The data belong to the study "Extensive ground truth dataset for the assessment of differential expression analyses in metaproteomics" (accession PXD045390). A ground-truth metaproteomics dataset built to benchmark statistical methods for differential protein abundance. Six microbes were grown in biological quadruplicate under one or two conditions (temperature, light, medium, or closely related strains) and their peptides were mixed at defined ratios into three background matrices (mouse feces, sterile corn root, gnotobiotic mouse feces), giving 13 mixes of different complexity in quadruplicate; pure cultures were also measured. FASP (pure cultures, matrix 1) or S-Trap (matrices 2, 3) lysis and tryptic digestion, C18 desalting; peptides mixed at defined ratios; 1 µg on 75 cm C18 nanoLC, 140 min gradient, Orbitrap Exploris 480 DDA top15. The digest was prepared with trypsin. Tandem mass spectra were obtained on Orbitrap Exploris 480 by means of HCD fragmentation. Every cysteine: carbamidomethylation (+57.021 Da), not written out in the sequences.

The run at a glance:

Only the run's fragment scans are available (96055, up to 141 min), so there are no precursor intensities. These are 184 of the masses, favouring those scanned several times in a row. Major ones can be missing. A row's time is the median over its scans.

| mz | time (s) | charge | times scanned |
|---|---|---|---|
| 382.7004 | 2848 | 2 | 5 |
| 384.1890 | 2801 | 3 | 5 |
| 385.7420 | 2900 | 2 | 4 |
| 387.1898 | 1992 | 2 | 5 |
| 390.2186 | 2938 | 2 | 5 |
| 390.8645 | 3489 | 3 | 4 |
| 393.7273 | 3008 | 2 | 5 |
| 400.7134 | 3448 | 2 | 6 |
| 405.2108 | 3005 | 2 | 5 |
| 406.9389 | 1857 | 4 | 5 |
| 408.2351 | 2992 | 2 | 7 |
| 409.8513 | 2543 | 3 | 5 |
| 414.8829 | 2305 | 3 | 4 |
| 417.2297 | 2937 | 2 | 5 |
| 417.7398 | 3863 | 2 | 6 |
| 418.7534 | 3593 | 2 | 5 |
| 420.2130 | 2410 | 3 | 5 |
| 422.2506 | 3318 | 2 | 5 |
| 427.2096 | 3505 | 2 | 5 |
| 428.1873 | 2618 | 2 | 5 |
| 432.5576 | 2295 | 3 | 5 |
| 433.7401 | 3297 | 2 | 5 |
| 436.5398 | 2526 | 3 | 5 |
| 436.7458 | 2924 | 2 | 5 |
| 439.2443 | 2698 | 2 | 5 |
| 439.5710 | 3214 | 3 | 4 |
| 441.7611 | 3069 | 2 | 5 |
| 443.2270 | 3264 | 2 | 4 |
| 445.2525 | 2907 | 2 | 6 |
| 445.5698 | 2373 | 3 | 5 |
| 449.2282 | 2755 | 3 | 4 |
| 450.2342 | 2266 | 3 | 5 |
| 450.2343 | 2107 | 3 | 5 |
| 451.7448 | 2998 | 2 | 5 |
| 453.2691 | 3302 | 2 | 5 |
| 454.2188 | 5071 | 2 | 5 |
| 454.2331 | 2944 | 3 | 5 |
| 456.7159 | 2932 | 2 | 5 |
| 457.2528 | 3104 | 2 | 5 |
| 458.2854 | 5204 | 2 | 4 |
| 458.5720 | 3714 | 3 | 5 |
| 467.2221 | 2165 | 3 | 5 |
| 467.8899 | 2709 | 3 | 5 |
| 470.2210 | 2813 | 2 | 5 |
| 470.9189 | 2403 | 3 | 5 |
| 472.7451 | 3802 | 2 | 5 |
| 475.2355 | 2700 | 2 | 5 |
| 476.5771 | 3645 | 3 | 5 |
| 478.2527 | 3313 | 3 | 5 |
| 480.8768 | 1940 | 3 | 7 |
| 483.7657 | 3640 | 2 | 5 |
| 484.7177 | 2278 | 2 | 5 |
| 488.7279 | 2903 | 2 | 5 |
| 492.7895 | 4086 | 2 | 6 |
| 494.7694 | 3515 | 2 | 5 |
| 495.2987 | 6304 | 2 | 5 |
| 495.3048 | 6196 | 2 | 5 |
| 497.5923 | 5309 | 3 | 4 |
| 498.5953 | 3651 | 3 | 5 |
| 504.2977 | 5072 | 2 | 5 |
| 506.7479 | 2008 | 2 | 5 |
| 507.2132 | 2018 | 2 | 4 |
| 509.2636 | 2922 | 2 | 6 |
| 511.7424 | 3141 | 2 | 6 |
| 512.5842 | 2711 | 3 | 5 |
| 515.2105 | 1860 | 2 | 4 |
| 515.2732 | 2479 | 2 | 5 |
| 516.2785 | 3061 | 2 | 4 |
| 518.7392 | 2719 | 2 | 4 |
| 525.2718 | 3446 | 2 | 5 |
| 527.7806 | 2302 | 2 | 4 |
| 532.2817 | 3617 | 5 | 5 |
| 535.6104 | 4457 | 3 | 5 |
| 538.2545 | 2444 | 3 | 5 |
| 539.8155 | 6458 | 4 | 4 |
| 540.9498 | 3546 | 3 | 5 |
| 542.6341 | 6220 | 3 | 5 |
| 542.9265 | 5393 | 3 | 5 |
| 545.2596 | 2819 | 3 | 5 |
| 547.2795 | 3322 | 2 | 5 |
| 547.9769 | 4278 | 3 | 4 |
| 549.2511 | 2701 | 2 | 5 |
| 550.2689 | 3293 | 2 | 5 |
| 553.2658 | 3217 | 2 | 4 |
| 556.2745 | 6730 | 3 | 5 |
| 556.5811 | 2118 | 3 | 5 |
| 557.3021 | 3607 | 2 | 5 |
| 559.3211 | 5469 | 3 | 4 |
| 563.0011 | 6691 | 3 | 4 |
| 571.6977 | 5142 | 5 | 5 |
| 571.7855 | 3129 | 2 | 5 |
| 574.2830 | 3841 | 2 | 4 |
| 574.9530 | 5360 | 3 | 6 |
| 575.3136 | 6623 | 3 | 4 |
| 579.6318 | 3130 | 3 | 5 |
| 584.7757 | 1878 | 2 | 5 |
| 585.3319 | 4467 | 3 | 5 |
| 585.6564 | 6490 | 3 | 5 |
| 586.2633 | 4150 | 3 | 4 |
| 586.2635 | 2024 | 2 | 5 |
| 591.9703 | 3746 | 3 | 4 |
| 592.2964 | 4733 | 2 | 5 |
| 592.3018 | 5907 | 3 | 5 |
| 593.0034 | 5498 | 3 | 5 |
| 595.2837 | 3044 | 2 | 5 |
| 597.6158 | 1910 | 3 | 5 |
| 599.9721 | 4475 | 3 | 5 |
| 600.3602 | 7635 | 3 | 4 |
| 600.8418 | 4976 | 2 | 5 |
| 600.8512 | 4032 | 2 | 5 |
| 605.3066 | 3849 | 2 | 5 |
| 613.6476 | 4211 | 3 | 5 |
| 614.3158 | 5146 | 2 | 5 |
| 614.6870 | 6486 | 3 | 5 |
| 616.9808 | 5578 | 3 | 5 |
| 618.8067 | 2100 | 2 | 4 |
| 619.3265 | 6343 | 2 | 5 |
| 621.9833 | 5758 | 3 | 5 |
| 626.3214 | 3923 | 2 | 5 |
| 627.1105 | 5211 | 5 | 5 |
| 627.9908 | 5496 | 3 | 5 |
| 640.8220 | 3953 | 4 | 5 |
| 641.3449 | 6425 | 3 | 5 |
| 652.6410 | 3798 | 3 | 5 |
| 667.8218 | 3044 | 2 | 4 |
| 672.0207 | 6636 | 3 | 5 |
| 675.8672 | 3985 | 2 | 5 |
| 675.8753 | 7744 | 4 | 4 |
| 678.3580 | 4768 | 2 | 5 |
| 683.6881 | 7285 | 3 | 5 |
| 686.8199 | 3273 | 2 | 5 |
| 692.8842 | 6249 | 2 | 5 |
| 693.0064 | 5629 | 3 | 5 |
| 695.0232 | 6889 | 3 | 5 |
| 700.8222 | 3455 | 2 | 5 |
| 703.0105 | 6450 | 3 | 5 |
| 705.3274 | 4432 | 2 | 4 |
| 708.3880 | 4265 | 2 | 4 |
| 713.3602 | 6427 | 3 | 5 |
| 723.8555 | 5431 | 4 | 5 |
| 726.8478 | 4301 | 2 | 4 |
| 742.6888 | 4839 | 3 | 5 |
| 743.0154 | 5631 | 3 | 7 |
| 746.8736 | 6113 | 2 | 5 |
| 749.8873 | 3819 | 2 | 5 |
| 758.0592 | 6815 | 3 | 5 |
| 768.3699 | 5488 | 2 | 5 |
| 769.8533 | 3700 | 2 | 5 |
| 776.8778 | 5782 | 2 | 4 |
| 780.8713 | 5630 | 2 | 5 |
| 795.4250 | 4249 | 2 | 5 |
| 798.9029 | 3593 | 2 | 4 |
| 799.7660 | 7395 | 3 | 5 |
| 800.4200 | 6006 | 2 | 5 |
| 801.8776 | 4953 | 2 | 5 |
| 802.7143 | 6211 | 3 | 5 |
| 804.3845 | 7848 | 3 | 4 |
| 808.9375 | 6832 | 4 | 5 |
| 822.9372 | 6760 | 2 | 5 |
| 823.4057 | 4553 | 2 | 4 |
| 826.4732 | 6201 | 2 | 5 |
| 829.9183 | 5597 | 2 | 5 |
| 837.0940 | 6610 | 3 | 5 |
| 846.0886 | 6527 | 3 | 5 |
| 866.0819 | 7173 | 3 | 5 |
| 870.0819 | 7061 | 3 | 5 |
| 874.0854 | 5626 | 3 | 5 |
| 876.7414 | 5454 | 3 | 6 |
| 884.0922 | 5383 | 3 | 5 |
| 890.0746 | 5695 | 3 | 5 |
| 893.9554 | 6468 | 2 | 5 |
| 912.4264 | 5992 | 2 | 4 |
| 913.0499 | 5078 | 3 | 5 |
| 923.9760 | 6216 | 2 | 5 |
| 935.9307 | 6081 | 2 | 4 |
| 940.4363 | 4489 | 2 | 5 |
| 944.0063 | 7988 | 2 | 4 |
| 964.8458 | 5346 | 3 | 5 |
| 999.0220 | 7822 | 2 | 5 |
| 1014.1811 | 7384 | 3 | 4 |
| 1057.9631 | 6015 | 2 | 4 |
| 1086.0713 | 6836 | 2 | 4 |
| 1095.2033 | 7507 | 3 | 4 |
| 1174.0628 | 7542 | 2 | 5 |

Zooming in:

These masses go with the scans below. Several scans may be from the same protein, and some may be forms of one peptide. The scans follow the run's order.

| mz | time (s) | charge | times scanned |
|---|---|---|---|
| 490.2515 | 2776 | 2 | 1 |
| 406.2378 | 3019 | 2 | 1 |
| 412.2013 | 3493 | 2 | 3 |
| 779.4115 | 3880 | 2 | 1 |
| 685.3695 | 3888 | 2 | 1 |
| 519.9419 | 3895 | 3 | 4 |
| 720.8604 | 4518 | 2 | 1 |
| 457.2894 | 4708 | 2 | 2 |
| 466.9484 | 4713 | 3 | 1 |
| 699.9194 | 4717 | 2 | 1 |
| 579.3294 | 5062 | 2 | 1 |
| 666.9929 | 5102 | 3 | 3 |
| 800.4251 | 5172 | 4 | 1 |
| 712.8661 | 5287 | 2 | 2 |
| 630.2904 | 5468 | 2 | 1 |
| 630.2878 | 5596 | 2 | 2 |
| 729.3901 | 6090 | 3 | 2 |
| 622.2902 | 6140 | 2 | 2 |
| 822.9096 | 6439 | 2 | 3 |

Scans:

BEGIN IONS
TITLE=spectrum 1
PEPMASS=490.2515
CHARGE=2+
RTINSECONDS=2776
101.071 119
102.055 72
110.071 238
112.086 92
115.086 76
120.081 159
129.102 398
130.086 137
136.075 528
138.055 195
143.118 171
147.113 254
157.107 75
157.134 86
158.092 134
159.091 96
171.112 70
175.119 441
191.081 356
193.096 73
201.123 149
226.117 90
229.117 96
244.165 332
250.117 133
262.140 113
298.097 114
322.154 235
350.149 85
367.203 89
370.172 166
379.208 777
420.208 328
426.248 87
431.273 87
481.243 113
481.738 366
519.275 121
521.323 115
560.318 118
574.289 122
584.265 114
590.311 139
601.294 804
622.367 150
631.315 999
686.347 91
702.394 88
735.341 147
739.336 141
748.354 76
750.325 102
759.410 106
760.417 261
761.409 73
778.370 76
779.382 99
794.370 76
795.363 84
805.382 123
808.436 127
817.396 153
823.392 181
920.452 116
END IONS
Peak annotations: 175.12 (y1 +R); 379.21 (y3 +FG); 823.39 (y7); 601.29 (b5); 748.35 (b6 +F); 805.38 (b7 +G); 157.11 (y1-18); 158.09 (y1-17); 584.27 (b5-17); 481.24 (prec-18^2); 481.74 (prec-17^2); 102.06 (Imm-E); 112.09 (Imm-R-17); 120.08 (Imm-F)
Suggested sequence: RSELDFGR
Chance of being right: 0.98
Next best: none close
From: Arginine--tRNA ligase (argS, B5ZMF2, Rhizobium leguminosarum)
Apparently also in the isolation window: NYCHVGM(ox)AVGTDK/3 at m/z 489.88, with 147.11 (y1); 262.14 (y2); 420.21 (y4); 519.28 (y5); 590.31 (y6); 794.37 (y8)

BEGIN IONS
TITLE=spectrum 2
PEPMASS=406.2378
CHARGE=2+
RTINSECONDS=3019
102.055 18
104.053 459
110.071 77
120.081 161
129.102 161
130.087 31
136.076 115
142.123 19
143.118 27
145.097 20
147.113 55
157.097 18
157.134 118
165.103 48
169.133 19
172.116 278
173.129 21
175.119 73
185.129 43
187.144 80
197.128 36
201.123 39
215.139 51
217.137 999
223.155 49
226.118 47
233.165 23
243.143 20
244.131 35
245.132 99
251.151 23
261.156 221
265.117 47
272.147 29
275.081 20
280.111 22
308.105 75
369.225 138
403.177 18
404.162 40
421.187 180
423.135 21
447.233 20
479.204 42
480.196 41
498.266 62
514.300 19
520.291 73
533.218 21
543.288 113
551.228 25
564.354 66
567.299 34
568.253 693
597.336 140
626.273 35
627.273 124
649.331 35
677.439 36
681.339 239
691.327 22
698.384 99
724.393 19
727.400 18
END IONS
Peak annotations: 175.12 (y1 +R); 369.23 (y3 +PP); 498.27 (y4 +E); 597.34 (y5 +V); 698.38 (y6 +T); 215.14 (b2 +IT); 197.13 (b2-18); 187.14 (a2); 102.06 (Imm-E)
Suggested sequence: ITVEPPR
Chance of being right: 0.80
Next best: none close
From: a variant or close relative of Arginine--tRNA ligase (argS, B5ZMF2, Rhizobium leguminosarum), if the peptide is right

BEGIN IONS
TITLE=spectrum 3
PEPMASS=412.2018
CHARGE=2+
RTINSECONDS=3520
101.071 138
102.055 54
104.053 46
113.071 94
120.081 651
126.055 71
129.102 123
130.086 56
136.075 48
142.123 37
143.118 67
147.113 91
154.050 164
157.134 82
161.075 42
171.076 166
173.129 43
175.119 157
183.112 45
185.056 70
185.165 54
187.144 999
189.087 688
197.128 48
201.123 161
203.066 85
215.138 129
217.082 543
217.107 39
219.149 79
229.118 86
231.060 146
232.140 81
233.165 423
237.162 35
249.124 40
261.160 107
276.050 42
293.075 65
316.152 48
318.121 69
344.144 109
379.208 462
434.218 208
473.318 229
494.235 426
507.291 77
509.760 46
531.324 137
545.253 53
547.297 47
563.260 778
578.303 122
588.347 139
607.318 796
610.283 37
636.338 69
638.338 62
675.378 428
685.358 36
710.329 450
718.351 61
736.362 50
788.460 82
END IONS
Peak annotations: 175.12 (y1 +R); 232.14 (y2 +G); 379.21 (y3 +F); 494.24 (y4 +D); 607.32 (y5 +L); 736.36 (y6 +E); 217.08 (b2 +SE); 718.35 (y6-18); 189.09 (a2); 102.06 (Imm-E); 120.08 (Imm-F)
Suggested sequence: SELDFGR
Chance of being right: 0.99
Next best: none close
From: Arginine--tRNA ligase (argS, B5ZMF2, Rhizobium leguminosarum)
Apparently also in the isolation window: TLDDLSDIRGK/3 at m/z 411.55, with 147.11 (y1); 215.14 (b2); 473.32 (y4); 588.35 (y5); 675.38 (y6); 788.46 (y7)

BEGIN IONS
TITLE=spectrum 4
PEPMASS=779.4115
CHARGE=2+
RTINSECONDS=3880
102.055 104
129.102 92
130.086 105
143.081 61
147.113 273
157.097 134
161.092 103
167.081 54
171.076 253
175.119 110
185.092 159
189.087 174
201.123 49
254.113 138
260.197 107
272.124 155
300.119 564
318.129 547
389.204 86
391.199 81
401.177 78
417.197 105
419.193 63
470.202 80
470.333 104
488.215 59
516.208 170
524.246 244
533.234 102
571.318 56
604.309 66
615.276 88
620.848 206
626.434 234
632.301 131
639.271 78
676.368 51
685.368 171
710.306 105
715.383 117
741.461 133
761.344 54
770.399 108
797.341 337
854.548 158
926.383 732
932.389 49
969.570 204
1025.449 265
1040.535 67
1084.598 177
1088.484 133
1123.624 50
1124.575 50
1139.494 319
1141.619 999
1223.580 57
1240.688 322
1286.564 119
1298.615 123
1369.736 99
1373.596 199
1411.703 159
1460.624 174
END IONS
Peak annotations: 147.11 (y1 +K); 260.20 (y2 +I); 470.33 (y4 +PL); 626.43 (y5 +R); 741.46 (y6 +D); 854.55 (y7 +I); 969.57 (y8 +D); 1084.60 (y9 +D); 1141.62 (y10 +G); 571.32 (y10^2); 1240.69 (y11 +V); 620.85 (y11^2); 1369.74 (y12 +E); 685.37 (y12^2); 189.09 (b2 +ST); 318.13 (b3 +E); 417.20 (b4 +V); 932.39 (b9); 1088.48 (b10 +R); 1298.62 (b12 +PL); 1411.70 (b13 +I); 129.10 (y1-18); 130.09 (y1-17); 676.37 (y12-18^2); 171.08 (b2-18); 300.12 (b3-18); 161.09 (a2); 389.20 (a4); 770.40 (prec-18^2); 157.10 (int VG); 102.06 (Imm-E)
Suggested sequence: STEVGDDIDRPLIK
Chance of being right: 0.99
Next best: none close
From: a variant or close relative of Arginine--tRNA ligase (argS, B5ZMF2, Rhizobium leguminosarum)
Apparently also in the isolation window: PSSFNVESADGYER/2 at m/z 779.35, with 175.12 (y1); 185.09 (b2); 272.12 (b3); 419.19 (b4); 524.25 (y4); 533.23 (b5); 632.30 (b6); 639.27 (y5); 710.31 (y6); 761.34 (b7); 797.34 (y7); 926.38 (y8); 1025.45 (y9); 1139.49 (y10); 1286.56 (y11); 1373.60 (y12); 1460.62 (y13)

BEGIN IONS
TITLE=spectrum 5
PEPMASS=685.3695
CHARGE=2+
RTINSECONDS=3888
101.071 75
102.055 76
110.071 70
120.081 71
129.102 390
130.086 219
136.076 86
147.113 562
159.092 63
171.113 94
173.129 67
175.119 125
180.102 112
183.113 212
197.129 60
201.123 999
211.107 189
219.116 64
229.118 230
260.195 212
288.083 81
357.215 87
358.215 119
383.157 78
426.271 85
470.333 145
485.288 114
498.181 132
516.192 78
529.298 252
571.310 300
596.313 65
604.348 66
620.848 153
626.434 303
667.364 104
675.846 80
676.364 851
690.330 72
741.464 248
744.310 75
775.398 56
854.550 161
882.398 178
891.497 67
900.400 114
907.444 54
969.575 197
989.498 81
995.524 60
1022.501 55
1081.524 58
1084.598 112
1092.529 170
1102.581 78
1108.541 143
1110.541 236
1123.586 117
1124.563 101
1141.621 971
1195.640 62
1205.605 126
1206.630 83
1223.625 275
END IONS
Compared with scan 4, the neutral mass is about 188.08 Da lighter. The peaks in common include that scan's y5, y6, y7, y8, y9, y10, y10^2 and y11^2. Moved by the same mass: scan 4's b4 to 229.12 (b2 here), b9 to 744.31 (b7 here), b10 to 900.40 (b8 here), b12 to 1110.54 (b10 here), b13 to 1223.63 (b11 here).
Peak annotations: 147.11 (y1 +K); 260.20 (y2 +I); 470.33 (y4 +PL); 626.43 (y5 +R); 741.46 (y6 +D); 854.55 (y7 +I); 969.58 (y8 +D); 485.29 (y8^2); 1084.60 (y9 +D); 1141.62 (y10 +G); 571.31 (y10^2); 620.85 (y11^2 +V); 229.12 (b2 +EV); 516.19 (b5 +GDD); 744.31 (b7 +ID); 900.40 (b8 +R); 1110.54 (b10 +PL); 1223.63 (b11 +I); 129.10 (y1-18); 130.09 (y1-17); 211.11 (b2-18); 383.16 (b4-18); 498.18 (b5-18); 882.40 (b8-18); 1092.53 (b10-18); 1205.61 (b11-18); 102.06 (a1); 201.12 (a2); 676.36 (prec-18^2); 288.08 (int GDD)
Suggested sequence: EVGDDIDRPLIK
Chance of being right: 0.99
Next best: none close
From: a variant or close relative of Arginine--tRNA ligase (argS, B5ZMF2, Rhizobium leguminosarum)

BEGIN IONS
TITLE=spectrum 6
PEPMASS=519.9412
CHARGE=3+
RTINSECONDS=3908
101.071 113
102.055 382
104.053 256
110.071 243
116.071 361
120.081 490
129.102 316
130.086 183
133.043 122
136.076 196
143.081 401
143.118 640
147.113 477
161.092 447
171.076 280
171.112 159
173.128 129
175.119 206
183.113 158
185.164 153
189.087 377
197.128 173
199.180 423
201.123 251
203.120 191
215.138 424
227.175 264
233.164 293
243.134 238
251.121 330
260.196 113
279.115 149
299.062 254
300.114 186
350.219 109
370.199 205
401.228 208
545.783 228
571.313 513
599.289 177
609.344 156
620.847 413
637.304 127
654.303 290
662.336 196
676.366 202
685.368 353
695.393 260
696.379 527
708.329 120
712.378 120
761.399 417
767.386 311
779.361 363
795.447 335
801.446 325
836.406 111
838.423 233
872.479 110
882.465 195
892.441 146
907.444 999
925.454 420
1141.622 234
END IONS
The same neutral mass as scan 4, at another charge and at about the same time. Recurring here: scan 4's b2, y1, y2, y10, y10^2, y11^2 and y12^2.
Peak annotations: 147.11 (y1 +K); 260.20 (y2 +I); 1141.62 (y10); 571.31 (y10^2); 620.85 (y11^2 +V); 685.37 (y12^2 +E); 189.09 (b2 +ST); 129.10 (y1-18); 130.09 (y1-17); 676.37 (y12-18^2); 171.08 (b2-18); 161.09 (a2); 102.06 (Imm-E)
Suggested sequence: STEVGDDIDRPLIK
Chance of being right: 0.90
Next best: none close
From: a variant or close relative of Arginine--tRNA ligase (argS, B5ZMF2, Rhizobium leguminosarum)

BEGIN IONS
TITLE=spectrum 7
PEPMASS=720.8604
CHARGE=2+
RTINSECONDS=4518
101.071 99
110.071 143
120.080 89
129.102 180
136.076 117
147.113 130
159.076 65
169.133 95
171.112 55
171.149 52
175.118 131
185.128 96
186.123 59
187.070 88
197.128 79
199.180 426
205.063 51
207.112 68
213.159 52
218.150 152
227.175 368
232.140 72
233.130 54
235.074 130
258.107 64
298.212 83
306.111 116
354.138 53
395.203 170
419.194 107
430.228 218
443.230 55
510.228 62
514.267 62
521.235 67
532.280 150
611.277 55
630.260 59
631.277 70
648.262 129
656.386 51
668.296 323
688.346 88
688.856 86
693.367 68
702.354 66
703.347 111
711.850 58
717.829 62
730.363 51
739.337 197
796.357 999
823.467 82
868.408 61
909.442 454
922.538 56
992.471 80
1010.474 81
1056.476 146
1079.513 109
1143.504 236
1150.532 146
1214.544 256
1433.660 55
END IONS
Peak annotations: 175.12 (y1 +R); 232.14 (y2 +G); 395.20 (y3 +Y); 510.23 (y4 +D); 611.28 (y5 +T); 668.30 (y6 +G); 739.34 (y7 +A); 796.36 (y8 +G); 909.44 (y9 +I); 1056.48 (y10 +M(ox)); 1143.50 (y11 +S); 1214.54 (y12 +A); 227.18 (b2 +LL); 298.21 (b3 +A); 532.28 (b5 +SM(ox)); 992.47 (y10-64); 1079.51 (y11-64); 514.27 (b5-18); 199.18 (a2); 688.86 (prec-64^2); 711.85 (prec-18^2); 159.08 (int AS); 171.11 (int IG); 185.13 (int LA); 235.07 (int SM(ox)); 306.11 (int ASM(ox)); 419.19 (int LASM(ox)); 136.08 (Imm-Y)
Suggested sequence: LLASM(ox)IGAGTDYGR
Chance of being right: 0.99
Next best: none close
From: a variant or close relative of Arginine--tRNA ligase (argS, B5ZMF2, Rhizobium leguminosarum)

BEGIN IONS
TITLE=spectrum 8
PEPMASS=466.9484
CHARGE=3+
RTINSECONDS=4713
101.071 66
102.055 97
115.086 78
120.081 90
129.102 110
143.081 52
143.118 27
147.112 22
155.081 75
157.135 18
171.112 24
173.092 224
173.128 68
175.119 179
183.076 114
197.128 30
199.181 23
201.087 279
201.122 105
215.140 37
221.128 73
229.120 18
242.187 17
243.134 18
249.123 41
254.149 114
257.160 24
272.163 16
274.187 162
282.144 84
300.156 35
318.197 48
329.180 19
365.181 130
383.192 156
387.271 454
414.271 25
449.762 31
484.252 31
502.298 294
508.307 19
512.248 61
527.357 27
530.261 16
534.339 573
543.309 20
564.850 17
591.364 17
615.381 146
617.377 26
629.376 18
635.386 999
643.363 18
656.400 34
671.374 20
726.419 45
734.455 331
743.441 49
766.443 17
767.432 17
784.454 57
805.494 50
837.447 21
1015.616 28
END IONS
Peak annotations: 175.12 (y1 +R); 274.19 (y2 +V); 387.27 (y3 +L); 502.30 (y4 +D); 615.38 (y5 +I); 743.44 (y6 +Q); 242.19 (b2 +IK); 414.27 (b4 +TA); 527.36 (b5 +L); 656.40 (b6 +E); 784.45 (b7 +Q); 257.16 (y2-17); 726.42 (y6-17); 766.44 (b7-18); 767.43 (b7-17); 101.07 (Imm-Q); 102.06 (Imm-E)
Suggested sequence: IKTALEQIDLVR
Chance of being right: 0.99
Next best: none close
From: Arginine--tRNA ligase (argS, B5ZMF2, Rhizobium leguminosarum)
Apparently also in the isolation window: EAVTFLVR/2 at m/z 467.77, with 201.09 (b2); 300.16 (b3); 534.34 (y4); 635.39 (y5); 734.46 (y6); 805.49 (y7)

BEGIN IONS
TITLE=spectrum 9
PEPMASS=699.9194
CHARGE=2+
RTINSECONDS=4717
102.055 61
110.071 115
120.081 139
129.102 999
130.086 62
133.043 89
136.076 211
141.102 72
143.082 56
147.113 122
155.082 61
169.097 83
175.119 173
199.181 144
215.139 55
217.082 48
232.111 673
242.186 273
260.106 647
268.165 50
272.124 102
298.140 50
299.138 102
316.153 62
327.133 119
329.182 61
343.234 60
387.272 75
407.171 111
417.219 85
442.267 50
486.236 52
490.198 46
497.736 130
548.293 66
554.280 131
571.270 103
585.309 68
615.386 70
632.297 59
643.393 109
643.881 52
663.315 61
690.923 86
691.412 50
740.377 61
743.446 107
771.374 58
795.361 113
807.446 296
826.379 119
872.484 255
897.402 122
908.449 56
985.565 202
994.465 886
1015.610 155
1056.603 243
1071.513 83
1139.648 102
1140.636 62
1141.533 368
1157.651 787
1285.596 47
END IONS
Same neutral mass as scan 8, at another charge and at about the same time. The peaks in common include that scan's b2, y1, y3, y5 and y6.
Peak annotations: 175.12 (y1 +R); 387.27 (y3 +LV); 615.39 (y5 +ID); 743.45 (y6 +Q); 872.48 (y7 +E); 985.57 (y8 +L); 1056.60 (y9 +A); 1157.65 (y10 +T); 242.19 (b2 +IK); 343.23 (b3 +T); 1139.65 (y10-18); 1140.64 (y10-17); 690.92 (prec-18^2); 691.41 (prec-17^2); 102.06 (Imm-E)
Suggested sequence: IKTALEQIDLVR
Chance of being right: 0.99
Next best: none close
From: Arginine--tRNA ligase (argS, B5ZMF2, Rhizobium leguminosarum)
Apparently also in the isolation window: CVFPAYDQCIK/2 at m/z 700.82, with 147.11 (y1); 260.11 (b2); 663.32 (y5); 826.38 (y6); 994.47 (y8); 1141.53 (y9)

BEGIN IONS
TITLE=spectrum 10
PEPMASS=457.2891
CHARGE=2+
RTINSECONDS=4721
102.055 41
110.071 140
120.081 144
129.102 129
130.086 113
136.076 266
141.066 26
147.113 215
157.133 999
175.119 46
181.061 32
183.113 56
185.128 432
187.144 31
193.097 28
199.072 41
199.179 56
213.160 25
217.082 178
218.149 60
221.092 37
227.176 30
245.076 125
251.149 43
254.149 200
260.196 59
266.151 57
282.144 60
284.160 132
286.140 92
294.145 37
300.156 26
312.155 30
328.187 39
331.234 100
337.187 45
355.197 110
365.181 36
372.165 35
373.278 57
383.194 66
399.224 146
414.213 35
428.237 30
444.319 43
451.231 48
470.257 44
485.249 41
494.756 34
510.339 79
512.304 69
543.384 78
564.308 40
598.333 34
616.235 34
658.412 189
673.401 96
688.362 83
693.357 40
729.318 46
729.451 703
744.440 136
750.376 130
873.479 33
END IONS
Peak annotations: 147.11 (y1 +K); 218.15 (y2 +A); 331.23 (y3 +I); 444.32 (y4 +I); 543.38 (y5 +V); 658.41 (y6 +D); 729.45 (y7 +A); 185.13 (b2 +AL); 470.26 (b5 +ADV); 129.10 (y1-18); 130.09 (y1-17); 157.13 (a2); 199.18 (int II-28); 213.16 (int VI); 227.18 (int II); 286.14 (int ADV); 300.16 (int LAD); 328.19 (int DVI); 399.22 (int LADV)
Suggested sequence: ALADVIIAK
Chance of being right: 0.99
Next best: none close
From: a variant or close relative of Arginine--tRNA ligase (argS, B5ZMF2, Rhizobium leguminosarum)

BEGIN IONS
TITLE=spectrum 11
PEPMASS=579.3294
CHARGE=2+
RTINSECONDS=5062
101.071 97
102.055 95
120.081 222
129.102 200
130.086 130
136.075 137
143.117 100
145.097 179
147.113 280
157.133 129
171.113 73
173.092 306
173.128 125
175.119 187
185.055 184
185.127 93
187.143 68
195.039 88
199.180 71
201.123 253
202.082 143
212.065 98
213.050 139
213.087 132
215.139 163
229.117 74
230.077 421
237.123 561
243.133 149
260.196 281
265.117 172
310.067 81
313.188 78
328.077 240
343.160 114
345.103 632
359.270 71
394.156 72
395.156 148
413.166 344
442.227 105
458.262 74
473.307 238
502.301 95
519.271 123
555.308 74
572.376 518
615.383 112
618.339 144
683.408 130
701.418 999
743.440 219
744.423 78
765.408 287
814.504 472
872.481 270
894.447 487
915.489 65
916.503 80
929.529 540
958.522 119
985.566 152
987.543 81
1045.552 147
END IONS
Against scan 8, the neutral mass is about 241.18 Da lighter. Shared peaks include scan 8's y1, y4, y5 and y6. Moved by the same mass: that scan's b4 to 173.09 (b2 here).
Peak annotations: 175.12 (y1 +R); 502.30 (y4 +DLV); 615.38 (y5 +I); 743.44 (y6 +Q); 872.48 (y7 +E); 985.57 (y8 +L); 173.09 (b2 +TA); 145.10 (a2); 101.07 (Imm-Q); 102.06 (Imm-E)
Suggested sequence: TALEQIDLVR
Chance of being right: 0.90
Next best: none close
From: Arginine--tRNA ligase (argS, B5ZMF2, Rhizobium leguminosarum)
Apparently also in the isolation window: DNDLEVNVLK/2 at m/z 579.80, with 147.11 (y1); 230.08 (b2); 260.20 (y2); 345.10 (b3); 473.31 (y4); 572.38 (y5); 701.42 (y6); 814.50 (y7); 929.53 (y8)

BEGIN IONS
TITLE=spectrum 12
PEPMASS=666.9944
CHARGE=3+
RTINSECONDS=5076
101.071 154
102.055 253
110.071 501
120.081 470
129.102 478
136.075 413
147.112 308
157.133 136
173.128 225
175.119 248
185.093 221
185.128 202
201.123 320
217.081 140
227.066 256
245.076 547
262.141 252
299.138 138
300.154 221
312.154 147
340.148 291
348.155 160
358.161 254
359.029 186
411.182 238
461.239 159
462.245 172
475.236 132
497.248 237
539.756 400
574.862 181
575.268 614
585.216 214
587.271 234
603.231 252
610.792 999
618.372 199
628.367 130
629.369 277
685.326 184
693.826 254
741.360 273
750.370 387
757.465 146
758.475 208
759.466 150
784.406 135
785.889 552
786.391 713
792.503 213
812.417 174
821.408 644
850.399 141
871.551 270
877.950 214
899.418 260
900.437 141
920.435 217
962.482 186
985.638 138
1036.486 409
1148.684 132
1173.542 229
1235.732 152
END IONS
Peak annotations: 175.12 (y1 +R); 685.33 (y5); 784.41 (y6 +V); 899.42 (y7 +D); 1036.49 (y8 +H); 1173.54 (y9 +H); 587.27 (y9^2); 693.83 (y11^2 +NV); 750.37 (y12^2 +L); 785.89 (y13^2 +A); 821.41 (y14^2 +A); 877.95 (y15^2 +L); 245.08 (b2 +ED); 358.16 (b3 +L); 741.36 (y12-18^2); 812.42 (y14-18^2); 227.07 (b2-18); 340.15 (b3-18); 411.18 (b4-18); 102.06 (a1); 217.08 (a2); 157.13 (int LA-28); 185.13 (int LA); 300.15 (int DLA); 110.07 (Imm-H); 120.08 (Imm-F); 786.39 (y13^2 iso1)
Suggested sequence: EDLAALNVHHDVFFSER
Chance of being right: 0.99
Next best: none close
From: a variant or close relative of Arginine--tRNA ligase (argS, B5ZMF2, Rhizobium leguminosarum)

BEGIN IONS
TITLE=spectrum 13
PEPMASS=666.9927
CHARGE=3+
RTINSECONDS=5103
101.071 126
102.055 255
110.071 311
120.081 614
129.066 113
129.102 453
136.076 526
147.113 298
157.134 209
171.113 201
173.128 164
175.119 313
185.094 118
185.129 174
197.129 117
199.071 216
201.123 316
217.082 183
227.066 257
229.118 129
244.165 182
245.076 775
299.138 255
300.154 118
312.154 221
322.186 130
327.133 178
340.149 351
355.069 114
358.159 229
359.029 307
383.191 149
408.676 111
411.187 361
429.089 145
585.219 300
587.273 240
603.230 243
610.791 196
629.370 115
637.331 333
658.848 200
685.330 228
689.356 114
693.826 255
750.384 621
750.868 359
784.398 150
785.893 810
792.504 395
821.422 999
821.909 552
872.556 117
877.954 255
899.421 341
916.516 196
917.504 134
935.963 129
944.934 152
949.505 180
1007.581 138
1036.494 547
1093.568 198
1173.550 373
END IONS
The same precursor as scan 12 and at about the same time. Recurring here: that scan's y8, y9, y9^2, y11^2, y12^2, y13^2, y14^2 and y15^2.
Peak annotations: 175.12 (y1 +R); 685.33 (y5); 784.40 (y6 +V); 899.42 (y7 +D); 1036.49 (y8 +H); 1173.55 (y9 +H); 587.27 (y9^2); 693.83 (y11^2 +NV); 750.38 (y12^2 +L); 785.89 (y13^2 +A); 821.42 (y14^2 +A); 877.95 (y15^2 +L); 245.08 (b2 +ED); 358.16 (b3 +L); 227.07 (b2-18); 340.15 (b3-18); 411.19 (b4-18); 102.06 (a1); 217.08 (a2); 157.13 (int LA-28); 185.13 (int LA); 201.12 (int DL-28); 229.12 (int DL); 300.15 (int DLA); 110.07 (Imm-H); 120.08 (Imm-F)
Suggested sequence: EDLAALNVHHDVFFSER
Chance of being right: 0.99
Next best: none close
From: a variant or close relative of Arginine--tRNA ligase (argS, B5ZMF2, Rhizobium leguminosarum)

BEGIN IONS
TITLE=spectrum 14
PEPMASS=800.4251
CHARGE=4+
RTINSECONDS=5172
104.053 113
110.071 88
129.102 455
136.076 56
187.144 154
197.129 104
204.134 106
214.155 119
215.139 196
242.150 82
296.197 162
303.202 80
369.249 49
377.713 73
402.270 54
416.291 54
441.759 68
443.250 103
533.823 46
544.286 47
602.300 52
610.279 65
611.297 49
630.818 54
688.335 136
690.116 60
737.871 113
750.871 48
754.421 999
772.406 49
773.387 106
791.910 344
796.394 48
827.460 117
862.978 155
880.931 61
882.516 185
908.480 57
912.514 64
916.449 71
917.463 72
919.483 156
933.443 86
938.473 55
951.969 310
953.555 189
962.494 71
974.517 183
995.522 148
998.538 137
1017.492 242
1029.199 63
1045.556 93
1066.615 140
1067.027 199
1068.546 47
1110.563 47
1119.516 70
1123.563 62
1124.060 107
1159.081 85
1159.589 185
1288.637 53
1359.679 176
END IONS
Peak annotations: 544.29 (y5); 754.42 (y7 +PL); 377.71 (y7^2); 882.52 (y8 +K); 441.76 (y8^2); 953.56 (y9 +A); 533.82 (y10^2 +L); 827.46 (y16^2); 862.98 (y17^2 +A); 912.51 (y18^2 +V); 998.54 (y20^2 +GD); 919.48 (y27^3); 962.49 (y28^3 +E); 995.52 (y29^3 +V); 1029.20 (y30^3 +T); 215.14 (b2 +IT); 443.25 (b4 +VE); 908.48 (b8); 630.82 (b12^2); 688.34 (b13^2 +D); 737.87 (b14^2 +V); 773.39 (b15^2 +A); 880.93 (b17^2 +TN); 916.45 (b18^2 +A); 611.30 (b18^3); 951.97 (b19^2 +A); 1017.49 (b20^2 +M); 1067.03 (b21^2 +V); 1123.56 (b22^2 +L); 1159.08 (b23^2 +A); 197.13 (b2-18); 296.20 (b3-18); 187.14 (a2); 104.05 (Imm-M); 110.07 (Imm-H); 1124.06 (b22^2 iso1)
Suggested sequence: ITVEPPRDASHGDVATNAAMVLAKPLGTNPR
Chance of being right: 0.99
Next best: none close
From: a variant or close relative of Arginine--tRNA ligase (argS, B5ZMF2, Rhizobium leguminosarum)
Apparently also in the isolation window: QIAENAGDEASIVVGK/2 at m/z 800.92, with 204.13 (y2); 242.15 (b2); 303.20 (y3); 402.27 (y4); 974.52 (y10); 1045.56 (y11); 1159.59 (y12); 1288.64 (y13); 1359.68 (y14)

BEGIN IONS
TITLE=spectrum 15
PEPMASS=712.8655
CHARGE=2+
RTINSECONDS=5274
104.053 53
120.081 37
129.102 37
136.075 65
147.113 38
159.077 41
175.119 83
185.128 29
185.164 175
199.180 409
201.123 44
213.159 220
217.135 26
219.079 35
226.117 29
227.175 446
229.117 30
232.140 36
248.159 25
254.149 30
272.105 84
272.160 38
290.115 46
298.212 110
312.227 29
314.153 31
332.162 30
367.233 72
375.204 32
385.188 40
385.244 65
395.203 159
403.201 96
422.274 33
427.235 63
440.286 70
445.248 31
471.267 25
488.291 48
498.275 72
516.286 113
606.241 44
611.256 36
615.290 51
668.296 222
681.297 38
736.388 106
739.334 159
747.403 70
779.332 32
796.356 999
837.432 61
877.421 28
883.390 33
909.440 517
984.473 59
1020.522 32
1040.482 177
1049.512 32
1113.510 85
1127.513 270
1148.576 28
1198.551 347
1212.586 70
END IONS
Relative to scan 7, this peptide measures about 15.99 Da lighter. Shared peaks include scan 7's b3, y1, y2, y3, y6, y7, y8 and y9. Moved by the same mass: scan 7's b5 to 516.29, y10 to 1040.48, y11 to 1127.51, y12 to 1198.55.
Peak annotations: 175.12 (y1 +R); 232.14 (y2 +G); 395.20 (y3 +Y); 668.30 (y6 +GTD); 739.33 (y7 +A); 796.36 (y8 +G); 909.44 (y9 +I); 1040.48 (y10 +M); 1127.51 (y11 +S); 1198.55 (y12 +A); 227.18 (b2 +LL); 298.21 (b3 +A); 385.24 (b4 +S); 516.29 (b5 +M); 779.33 (y8-17); 367.23 (b4-18); 498.28 (b5-18); 199.18 (a2); 488.29 (a5); 159.08 (int AS); 185.13 (int LA); 219.08 (int SM); 254.15 (int LAS-18); 272.11 (int ASM-18); 272.16 (int LAS); 290.12 (int ASM); 314.15 (int SMI-18); 332.16 (int SMI); 403.20 (int LASM); 104.05 (Imm-M); 136.08 (Imm-Y)
Suggested sequence: LLASMIGAGTDYGR
Chance of being right: 0.99
Next best: none close
From: a variant or close relative of Arginine--tRNA ligase (argS, B5ZMF2, Rhizobium leguminosarum)
Apparently also in the isolation window: VLVEM(ox)TPYDLTK/2 at m/z 712.87, with 147.11 (y1); 213.16 (b2); 248.16 (y2); 312.23 (b3); 736.39 (y6); 837.43 (y7); 984.47 (y8); 1113.51 (y9); 1212.59 (y10)

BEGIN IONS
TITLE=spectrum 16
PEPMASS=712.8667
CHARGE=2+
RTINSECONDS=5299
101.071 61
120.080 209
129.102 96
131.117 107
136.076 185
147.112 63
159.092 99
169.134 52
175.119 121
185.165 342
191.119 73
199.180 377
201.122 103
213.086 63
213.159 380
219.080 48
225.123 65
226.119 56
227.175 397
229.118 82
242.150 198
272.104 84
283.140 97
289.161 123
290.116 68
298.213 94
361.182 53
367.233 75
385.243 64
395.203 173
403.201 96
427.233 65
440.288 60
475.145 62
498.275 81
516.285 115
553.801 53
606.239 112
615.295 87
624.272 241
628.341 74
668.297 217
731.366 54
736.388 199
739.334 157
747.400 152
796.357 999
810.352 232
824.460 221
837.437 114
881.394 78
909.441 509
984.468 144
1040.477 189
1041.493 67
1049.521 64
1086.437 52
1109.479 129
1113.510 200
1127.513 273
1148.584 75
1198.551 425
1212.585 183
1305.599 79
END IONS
The same precursor as scan 15 and at about the same time. The peaks in common include scan 15's y3, y6, y7, y8, y9, y10, y11 and y12.
Peak annotations: 175.12 (y1 +R); 395.20 (y3 +YG); 668.30 (y6 +GTD); 739.33 (y7 +A); 796.36 (y8 +G); 909.44 (y9 +I); 1040.48 (y10 +M); 1127.51 (y11 +S); 1198.55 (y12 +A); 227.18 (b2 +LL); 298.21 (b3 +A); 385.24 (b4 +S); 516.29 (b5 +M); 367.23 (b4-18); 498.28 (b5-18); 199.18 (a2); 219.08 (int SM); 272.10 (int ASM-18); 290.12 (int ASM); 403.20 (int LASM); 136.08 (Imm-Y)
Suggested sequence: LLASMIGAGTDYGR
Chance of being right: 0.99
Next best: none close
From: a variant or close relative of Arginine--tRNA ligase (argS, B5ZMF2, Rhizobium leguminosarum)
Apparently also in the isolation window: LQPDMSCPVNNAWGYDNR/3 at m/z 712.98, with 242.15 (b2); 289.16 (y2); 624.27 (y5); 810.35 (y6); 881.39 (y7); 1109.48 (y9); 1305.60 (y11)

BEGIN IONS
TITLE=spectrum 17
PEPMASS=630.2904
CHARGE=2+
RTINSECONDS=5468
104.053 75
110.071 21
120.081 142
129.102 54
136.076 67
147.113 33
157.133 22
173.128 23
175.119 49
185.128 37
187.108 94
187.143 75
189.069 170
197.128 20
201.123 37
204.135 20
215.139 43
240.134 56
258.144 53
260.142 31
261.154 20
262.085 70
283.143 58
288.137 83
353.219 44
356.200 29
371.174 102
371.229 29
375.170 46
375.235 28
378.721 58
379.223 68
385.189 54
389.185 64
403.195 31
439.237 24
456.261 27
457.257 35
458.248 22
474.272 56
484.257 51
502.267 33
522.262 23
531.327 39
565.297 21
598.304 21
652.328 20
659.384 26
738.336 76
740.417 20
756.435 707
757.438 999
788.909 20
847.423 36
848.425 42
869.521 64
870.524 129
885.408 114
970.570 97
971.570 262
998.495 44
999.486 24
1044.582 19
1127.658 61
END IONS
Peak annotations: 175.12 (y1 +R); 522.26 (y4 +FEA); 738.34 (y6 +TD); 885.41 (y7 +F); 998.50 (y8 +L); 262.09 (b2 +M(ox)N); 375.17 (b3 +L); 104.05 (Imm-M); 120.08 (Imm-F)
Suggested sequence: M(ox)NLFTDFEAR
Chance of being right: 0.90
Next best: none close
From: Arginine--tRNA ligase (argS, B5ZMF2, Rhizobium leguminosarum)
Apparently also in the isolation window: MGVTLPQGVLSR/2 at m/z 629.35, with 189.07 (b2); 288.14 (b3); 375.24 (y3); 389.19 (b4); 502.27 (b5); 531.33 (y5); 659.38 (y6); 756.44 (y7); 869.52 (y8); 970.57 (y9)

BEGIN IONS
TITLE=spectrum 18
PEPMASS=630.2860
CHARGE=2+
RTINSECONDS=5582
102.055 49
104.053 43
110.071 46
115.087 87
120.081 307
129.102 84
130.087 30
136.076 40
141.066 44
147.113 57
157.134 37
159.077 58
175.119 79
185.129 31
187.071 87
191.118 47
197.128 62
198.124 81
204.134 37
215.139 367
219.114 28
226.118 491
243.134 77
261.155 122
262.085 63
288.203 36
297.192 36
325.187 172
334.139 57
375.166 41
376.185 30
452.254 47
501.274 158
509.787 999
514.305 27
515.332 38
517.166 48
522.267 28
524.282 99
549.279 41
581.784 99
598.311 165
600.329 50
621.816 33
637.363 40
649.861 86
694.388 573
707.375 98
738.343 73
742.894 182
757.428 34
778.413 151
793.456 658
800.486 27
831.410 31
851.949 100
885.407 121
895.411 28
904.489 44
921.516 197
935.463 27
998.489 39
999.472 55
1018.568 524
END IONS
The same precursor as scan 17, but 2 min later. The peaks in common include scan 17's b2, b3, y1, y4, y6, y7 and y8.
Peak annotations: 175.12 (y1 +R); 522.27 (y4 +FEA); 738.34 (y6 +TD); 885.41 (y7 +F); 998.49 (y8 +L); 262.09 (b2 +M(ox)N); 375.17 (b3 +L); 102.06 (Imm-E); 104.05 (Imm-M); 120.08 (Imm-F)
Suggested sequence: M(ox)NLFTDFEAR
Chance of being right: 0.90
Next best: none close
From: Arginine--tRNA ligase (argS, B5ZMF2, Rhizobium leguminosarum)
Apparently also in the isolation window: EIPQVGLTTFR/2 at m/z 630.85, with 243.13 (b2); 524.28 (y4); 637.36 (y5); 694.39 (y6); 793.46 (y7); 921.52 (y8); 1018.57 (y9)

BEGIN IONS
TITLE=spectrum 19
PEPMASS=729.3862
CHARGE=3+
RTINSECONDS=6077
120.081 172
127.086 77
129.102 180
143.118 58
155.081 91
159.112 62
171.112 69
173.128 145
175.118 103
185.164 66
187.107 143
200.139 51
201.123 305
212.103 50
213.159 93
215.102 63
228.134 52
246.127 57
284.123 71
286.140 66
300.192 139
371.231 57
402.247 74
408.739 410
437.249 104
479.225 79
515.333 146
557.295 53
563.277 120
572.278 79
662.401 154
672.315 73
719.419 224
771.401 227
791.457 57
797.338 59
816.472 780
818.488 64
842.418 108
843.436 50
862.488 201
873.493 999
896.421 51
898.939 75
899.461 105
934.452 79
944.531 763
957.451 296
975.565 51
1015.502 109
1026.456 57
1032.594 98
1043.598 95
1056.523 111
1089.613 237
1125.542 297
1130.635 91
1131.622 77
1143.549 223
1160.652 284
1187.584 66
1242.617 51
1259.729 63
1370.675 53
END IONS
Peak annotations: 175.12 (y1 +R); 402.25 (y3 +NI); 515.33 (y4 +I); 662.40 (y5 +F); 719.42 (y6 +G); 816.47 (y7 +P); 408.74 (y7^2); 873.49 (y8 +G); 437.25 (y8^2); 944.53 (y9 +A); 1043.60 (y10 +V); 1130.64 (y11 +S); 371.23 (b3 +LKE); 557.30 (b5 +DA); 672.32 (b6 +D); 842.42 (b8 +VA); 957.45 (b9 +D); 479.23 (b9^2); 1056.52 (b10 +V); 1143.55 (b11 +S); 572.28 (b11^2); 1242.62 (b12 +V); 1370.68 (b14 +AG); 899.46 (y18-18^2); 1125.54 (b11-18); 563.28 (b11-18^2); 127.09 (int GP-28); 143.12 (int VA-28); 155.08 (int GP); 159.11 (int VS-28); 171.11 (int VA); 187.11 (int VS); 200.14 (int IN-28); 212.10 (int GPG); 215.10 (int DV); 228.13 (int IN); 286.14 (int ADV); 120.08 (Imm-F)
Suggested sequence: LKEDADVADVSVAGPGFINIR
Chance of being right: 0.99
Next best: none close
From: a variant or close relative of Arginine--tRNA ligase (argS, B5ZMF2, Rhizobium leguminosarum)

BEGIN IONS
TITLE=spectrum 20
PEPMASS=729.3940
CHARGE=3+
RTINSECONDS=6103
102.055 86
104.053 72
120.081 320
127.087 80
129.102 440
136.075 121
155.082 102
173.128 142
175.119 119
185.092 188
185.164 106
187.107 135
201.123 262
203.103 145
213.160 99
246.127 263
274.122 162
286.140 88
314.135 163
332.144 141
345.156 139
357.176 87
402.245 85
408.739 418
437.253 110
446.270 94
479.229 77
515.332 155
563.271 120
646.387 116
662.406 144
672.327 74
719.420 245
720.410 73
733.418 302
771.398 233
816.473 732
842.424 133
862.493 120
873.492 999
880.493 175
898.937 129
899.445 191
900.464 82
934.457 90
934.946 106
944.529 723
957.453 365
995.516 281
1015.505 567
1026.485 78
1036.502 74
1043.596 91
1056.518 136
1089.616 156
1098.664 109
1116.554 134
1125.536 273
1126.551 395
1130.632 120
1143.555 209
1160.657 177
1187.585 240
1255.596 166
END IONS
Same precursor as scan 19 and at about the same time. Recurring here: scan 19's y6, y7, y7^2, y8, y8^2, y9, y10 and y11.
Peak annotations: 175.12 (y1 +R); 402.25 (y3 +NI); 515.33 (y4 +I); 662.41 (y5 +F); 719.42 (y6 +G); 816.47 (y7 +P); 408.74 (y7^2); 873.49 (y8 +G); 437.25 (y8^2); 944.53 (y9 +A); 1043.60 (y10 +V); 1130.63 (y11 +S); 672.33 (b6); 771.40 (b7 +V); 842.42 (b8 +A); 957.45 (b9 +D); 479.23 (b9^2); 1056.52 (b10 +V); 1143.56 (b11 +S); 1125.54 (b11-18); 563.27 (b11-18^2); 127.09 (int GP-28); 155.08 (int GP); 187.11 (int VS); 286.14 (int ADV); 357.18 (int ADVA); 102.06 (Imm-E); 120.08 (Imm-F)
Suggested sequence: LKEDADVADVSVAGPGFINIR
Chance of being right: 0.90
Next best: none close
From: a variant or close relative of Arginine--tRNA ligase (argS, B5ZMF2, Rhizobium leguminosarum)

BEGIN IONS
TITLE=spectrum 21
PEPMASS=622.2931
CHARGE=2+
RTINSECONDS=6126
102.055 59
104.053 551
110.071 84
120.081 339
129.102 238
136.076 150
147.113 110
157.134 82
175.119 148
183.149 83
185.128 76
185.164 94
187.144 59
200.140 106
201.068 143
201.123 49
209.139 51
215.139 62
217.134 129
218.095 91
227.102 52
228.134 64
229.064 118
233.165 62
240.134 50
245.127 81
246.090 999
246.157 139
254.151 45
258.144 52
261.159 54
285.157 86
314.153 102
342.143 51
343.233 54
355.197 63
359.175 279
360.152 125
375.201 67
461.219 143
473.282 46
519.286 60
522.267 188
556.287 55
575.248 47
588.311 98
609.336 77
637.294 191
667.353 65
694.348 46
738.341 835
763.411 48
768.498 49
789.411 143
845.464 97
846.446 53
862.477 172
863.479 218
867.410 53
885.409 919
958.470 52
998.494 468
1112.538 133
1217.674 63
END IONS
Relative to scan 18, this peptide measures about 15.99 Da lighter. Shared peaks include scan 18's y1, y4, y6, y7 and y8. Shifted by that mass: that scan's b3 to 359.18.
Peak annotations: 175.12 (y1 +R); 246.16 (y2 +A); 375.20 (y3 +E); 522.27 (y4 +F); 637.29 (y5 +D); 738.34 (y6 +T); 885.41 (y7 +F); 998.49 (y8 +L); 1112.54 (y9 +N); 246.09 (b2 +MN); 359.18 (b3 +L); 229.06 (b2-17); 218.10 (a2); 200.14 (int NL-28); 228.13 (int NL); 233.17 (int LF-28); 261.16 (int LF); 102.06 (Imm-E); 104.05 (Imm-M); 120.08 (Imm-F)
Suggested sequence: MNLFTDFEAR
Chance of being right: 0.99
Next best: none close
From: Arginine--tRNA ligase (argS, B5ZMF2, Rhizobium leguminosarum)

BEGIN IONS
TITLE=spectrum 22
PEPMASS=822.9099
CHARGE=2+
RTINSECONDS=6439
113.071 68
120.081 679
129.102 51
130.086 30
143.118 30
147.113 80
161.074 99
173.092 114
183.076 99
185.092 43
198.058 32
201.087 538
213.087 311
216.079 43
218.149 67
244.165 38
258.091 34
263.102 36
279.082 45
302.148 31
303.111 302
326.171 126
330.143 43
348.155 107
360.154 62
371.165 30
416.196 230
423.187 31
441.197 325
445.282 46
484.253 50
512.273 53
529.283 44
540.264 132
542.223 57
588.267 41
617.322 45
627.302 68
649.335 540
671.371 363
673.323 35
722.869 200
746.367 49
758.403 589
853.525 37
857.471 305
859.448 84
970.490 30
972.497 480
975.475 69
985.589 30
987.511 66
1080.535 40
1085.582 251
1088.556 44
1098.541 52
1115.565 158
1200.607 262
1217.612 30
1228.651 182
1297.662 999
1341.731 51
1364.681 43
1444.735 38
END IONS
Peak annotations: 147.11 (y1 +K); 218.15 (y2 +A); 671.37 (y6); 758.40 (y7 +S); 857.47 (y8 +V); 972.50 (y9 +D); 1085.58 (y10 +L); 1200.61 (y11 +D); 1297.66 (y12 +P); 649.34 (y12^2); 1444.74 (y13 +F); 722.87 (y13^2); 201.09 (b2 +EA); 348.16 (b3 +F); 673.32 (b6 +PDL); 129.10 (y1-18); 130.09 (y1-17); 183.08 (b2-18); 330.14 (b3-18); 542.22 (b5-18); 173.09 (a2); 185.09 (int SP); 213.09 (int PD); 326.17 (int PDL); 360.15 (int FPD); 441.20 (int PDLD); 540.26 (int PDLDV); 627.30 (int PDLDVS); 120.08 (Imm-F)
Suggested sequence: EAFPDLDVSPENLAK
Chance of being right: 0.99
Next best: none close
From: a variant or close relative of Arginine--tRNA ligase (argS, B5ZMF2, Rhizobium leguminosarum)

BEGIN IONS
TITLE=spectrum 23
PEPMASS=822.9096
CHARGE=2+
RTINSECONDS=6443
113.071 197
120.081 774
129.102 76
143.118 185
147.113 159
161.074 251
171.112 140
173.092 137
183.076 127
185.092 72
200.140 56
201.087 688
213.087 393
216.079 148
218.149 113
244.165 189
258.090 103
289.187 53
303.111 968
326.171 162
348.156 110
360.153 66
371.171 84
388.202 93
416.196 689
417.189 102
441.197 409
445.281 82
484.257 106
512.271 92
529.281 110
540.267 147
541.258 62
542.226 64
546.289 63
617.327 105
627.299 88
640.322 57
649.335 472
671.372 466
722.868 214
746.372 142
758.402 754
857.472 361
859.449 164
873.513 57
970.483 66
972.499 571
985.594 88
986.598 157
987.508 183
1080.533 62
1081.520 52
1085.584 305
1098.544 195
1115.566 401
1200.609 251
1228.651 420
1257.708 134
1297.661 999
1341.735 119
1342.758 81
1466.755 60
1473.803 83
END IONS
Same precursor as scan 22 and at about the same time. Shared peaks include scan 22's y7, y8, y9, y10, y11, y12, y12^2 and y13^2.
Peak annotations: 147.11 (y1 +K); 218.15 (y2 +A); 445.28 (y4 +NL); 671.37 (y6 +PE); 758.40 (y7 +S); 857.47 (y8 +V); 972.50 (y9 +D); 1085.58 (y10 +L); 1200.61 (y11 +D); 1297.66 (y12 +P); 649.34 (y12^2); 722.87 (y13^2 +F); 201.09 (b2 +EA); 348.16 (b3 +F); 129.10 (y1-18); 200.14 (y2-18); 183.08 (b2-18); 542.23 (b5-18); 173.09 (a2); 185.09 (int SP); 213.09 (int PD); 326.17 (int PDL); 360.15 (int FPD); 441.20 (int PDLD); 540.27 (int PDLDV); 627.30 (int PDLDVS); 120.08 (Imm-F)
Suggested sequence: EAFPDLDVSPENLAK
Chance of being right: 0.99
Next best: none close
From: a variant or close relative of Arginine--tRNA ligase (argS, B5ZMF2, Rhizobium leguminosarum)

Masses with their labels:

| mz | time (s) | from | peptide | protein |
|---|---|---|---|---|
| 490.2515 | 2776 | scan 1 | RSELDFGR | argS |
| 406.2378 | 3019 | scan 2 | ITVEPPR (uncertain) | a variant or close relative of argS, if the peptide is right |
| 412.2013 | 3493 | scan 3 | SELDFGR | argS |
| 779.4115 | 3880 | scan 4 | STEVGDDIDRPLIK | a variant or close relative of argS |
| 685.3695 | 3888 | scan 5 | EVGDDIDRPLIK | a variant or close relative of argS |
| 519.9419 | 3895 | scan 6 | STEVGDDIDRPLIK | a variant or close relative of argS |
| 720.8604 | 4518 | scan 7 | LLASM(ox)IGAGTDYGR | a variant or close relative of argS |
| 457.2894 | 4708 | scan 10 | ALADVIIAK | a variant or close relative of argS |
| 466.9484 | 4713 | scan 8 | IKTALEQIDLVR | argS |
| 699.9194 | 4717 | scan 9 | IKTALEQIDLVR | argS |
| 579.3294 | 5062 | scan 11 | TALEQIDLVR | argS |
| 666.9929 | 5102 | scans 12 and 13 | EDLAALNVHHDVFFSER | a variant or close relative of argS |
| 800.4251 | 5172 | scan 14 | ITVEPPRDASHGDVATNAAMVLAKPLGTNPR | a variant or close relative of argS |
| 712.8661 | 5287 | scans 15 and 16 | LLASMIGAGTDYGR | a variant or close relative of argS |
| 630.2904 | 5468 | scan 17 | M(ox)NLFTDFEAR | argS |
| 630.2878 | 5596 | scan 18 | M(ox)NLFTDFEAR | argS |
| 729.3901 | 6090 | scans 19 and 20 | LKEDADVADVSVAGPGFINIR | a variant or close relative of argS |
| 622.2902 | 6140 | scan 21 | MNLFTDFEAR | argS |
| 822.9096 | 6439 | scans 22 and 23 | EAFPDLDVSPENLAK | a variant or close relative of argS |

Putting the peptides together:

- Scans 1, 3, 4, 5, 6, 7, 8, 9, 10, 11, 12, 13, 14, 15, 16, 17, 18, 19, 20, 21, 22 and 23: 13 peptides of Arginine--tRNA ligase (argS, B5ZMF2, Rhizobium leguminosarum) or of its close relatives. Scan 2 may belong here too.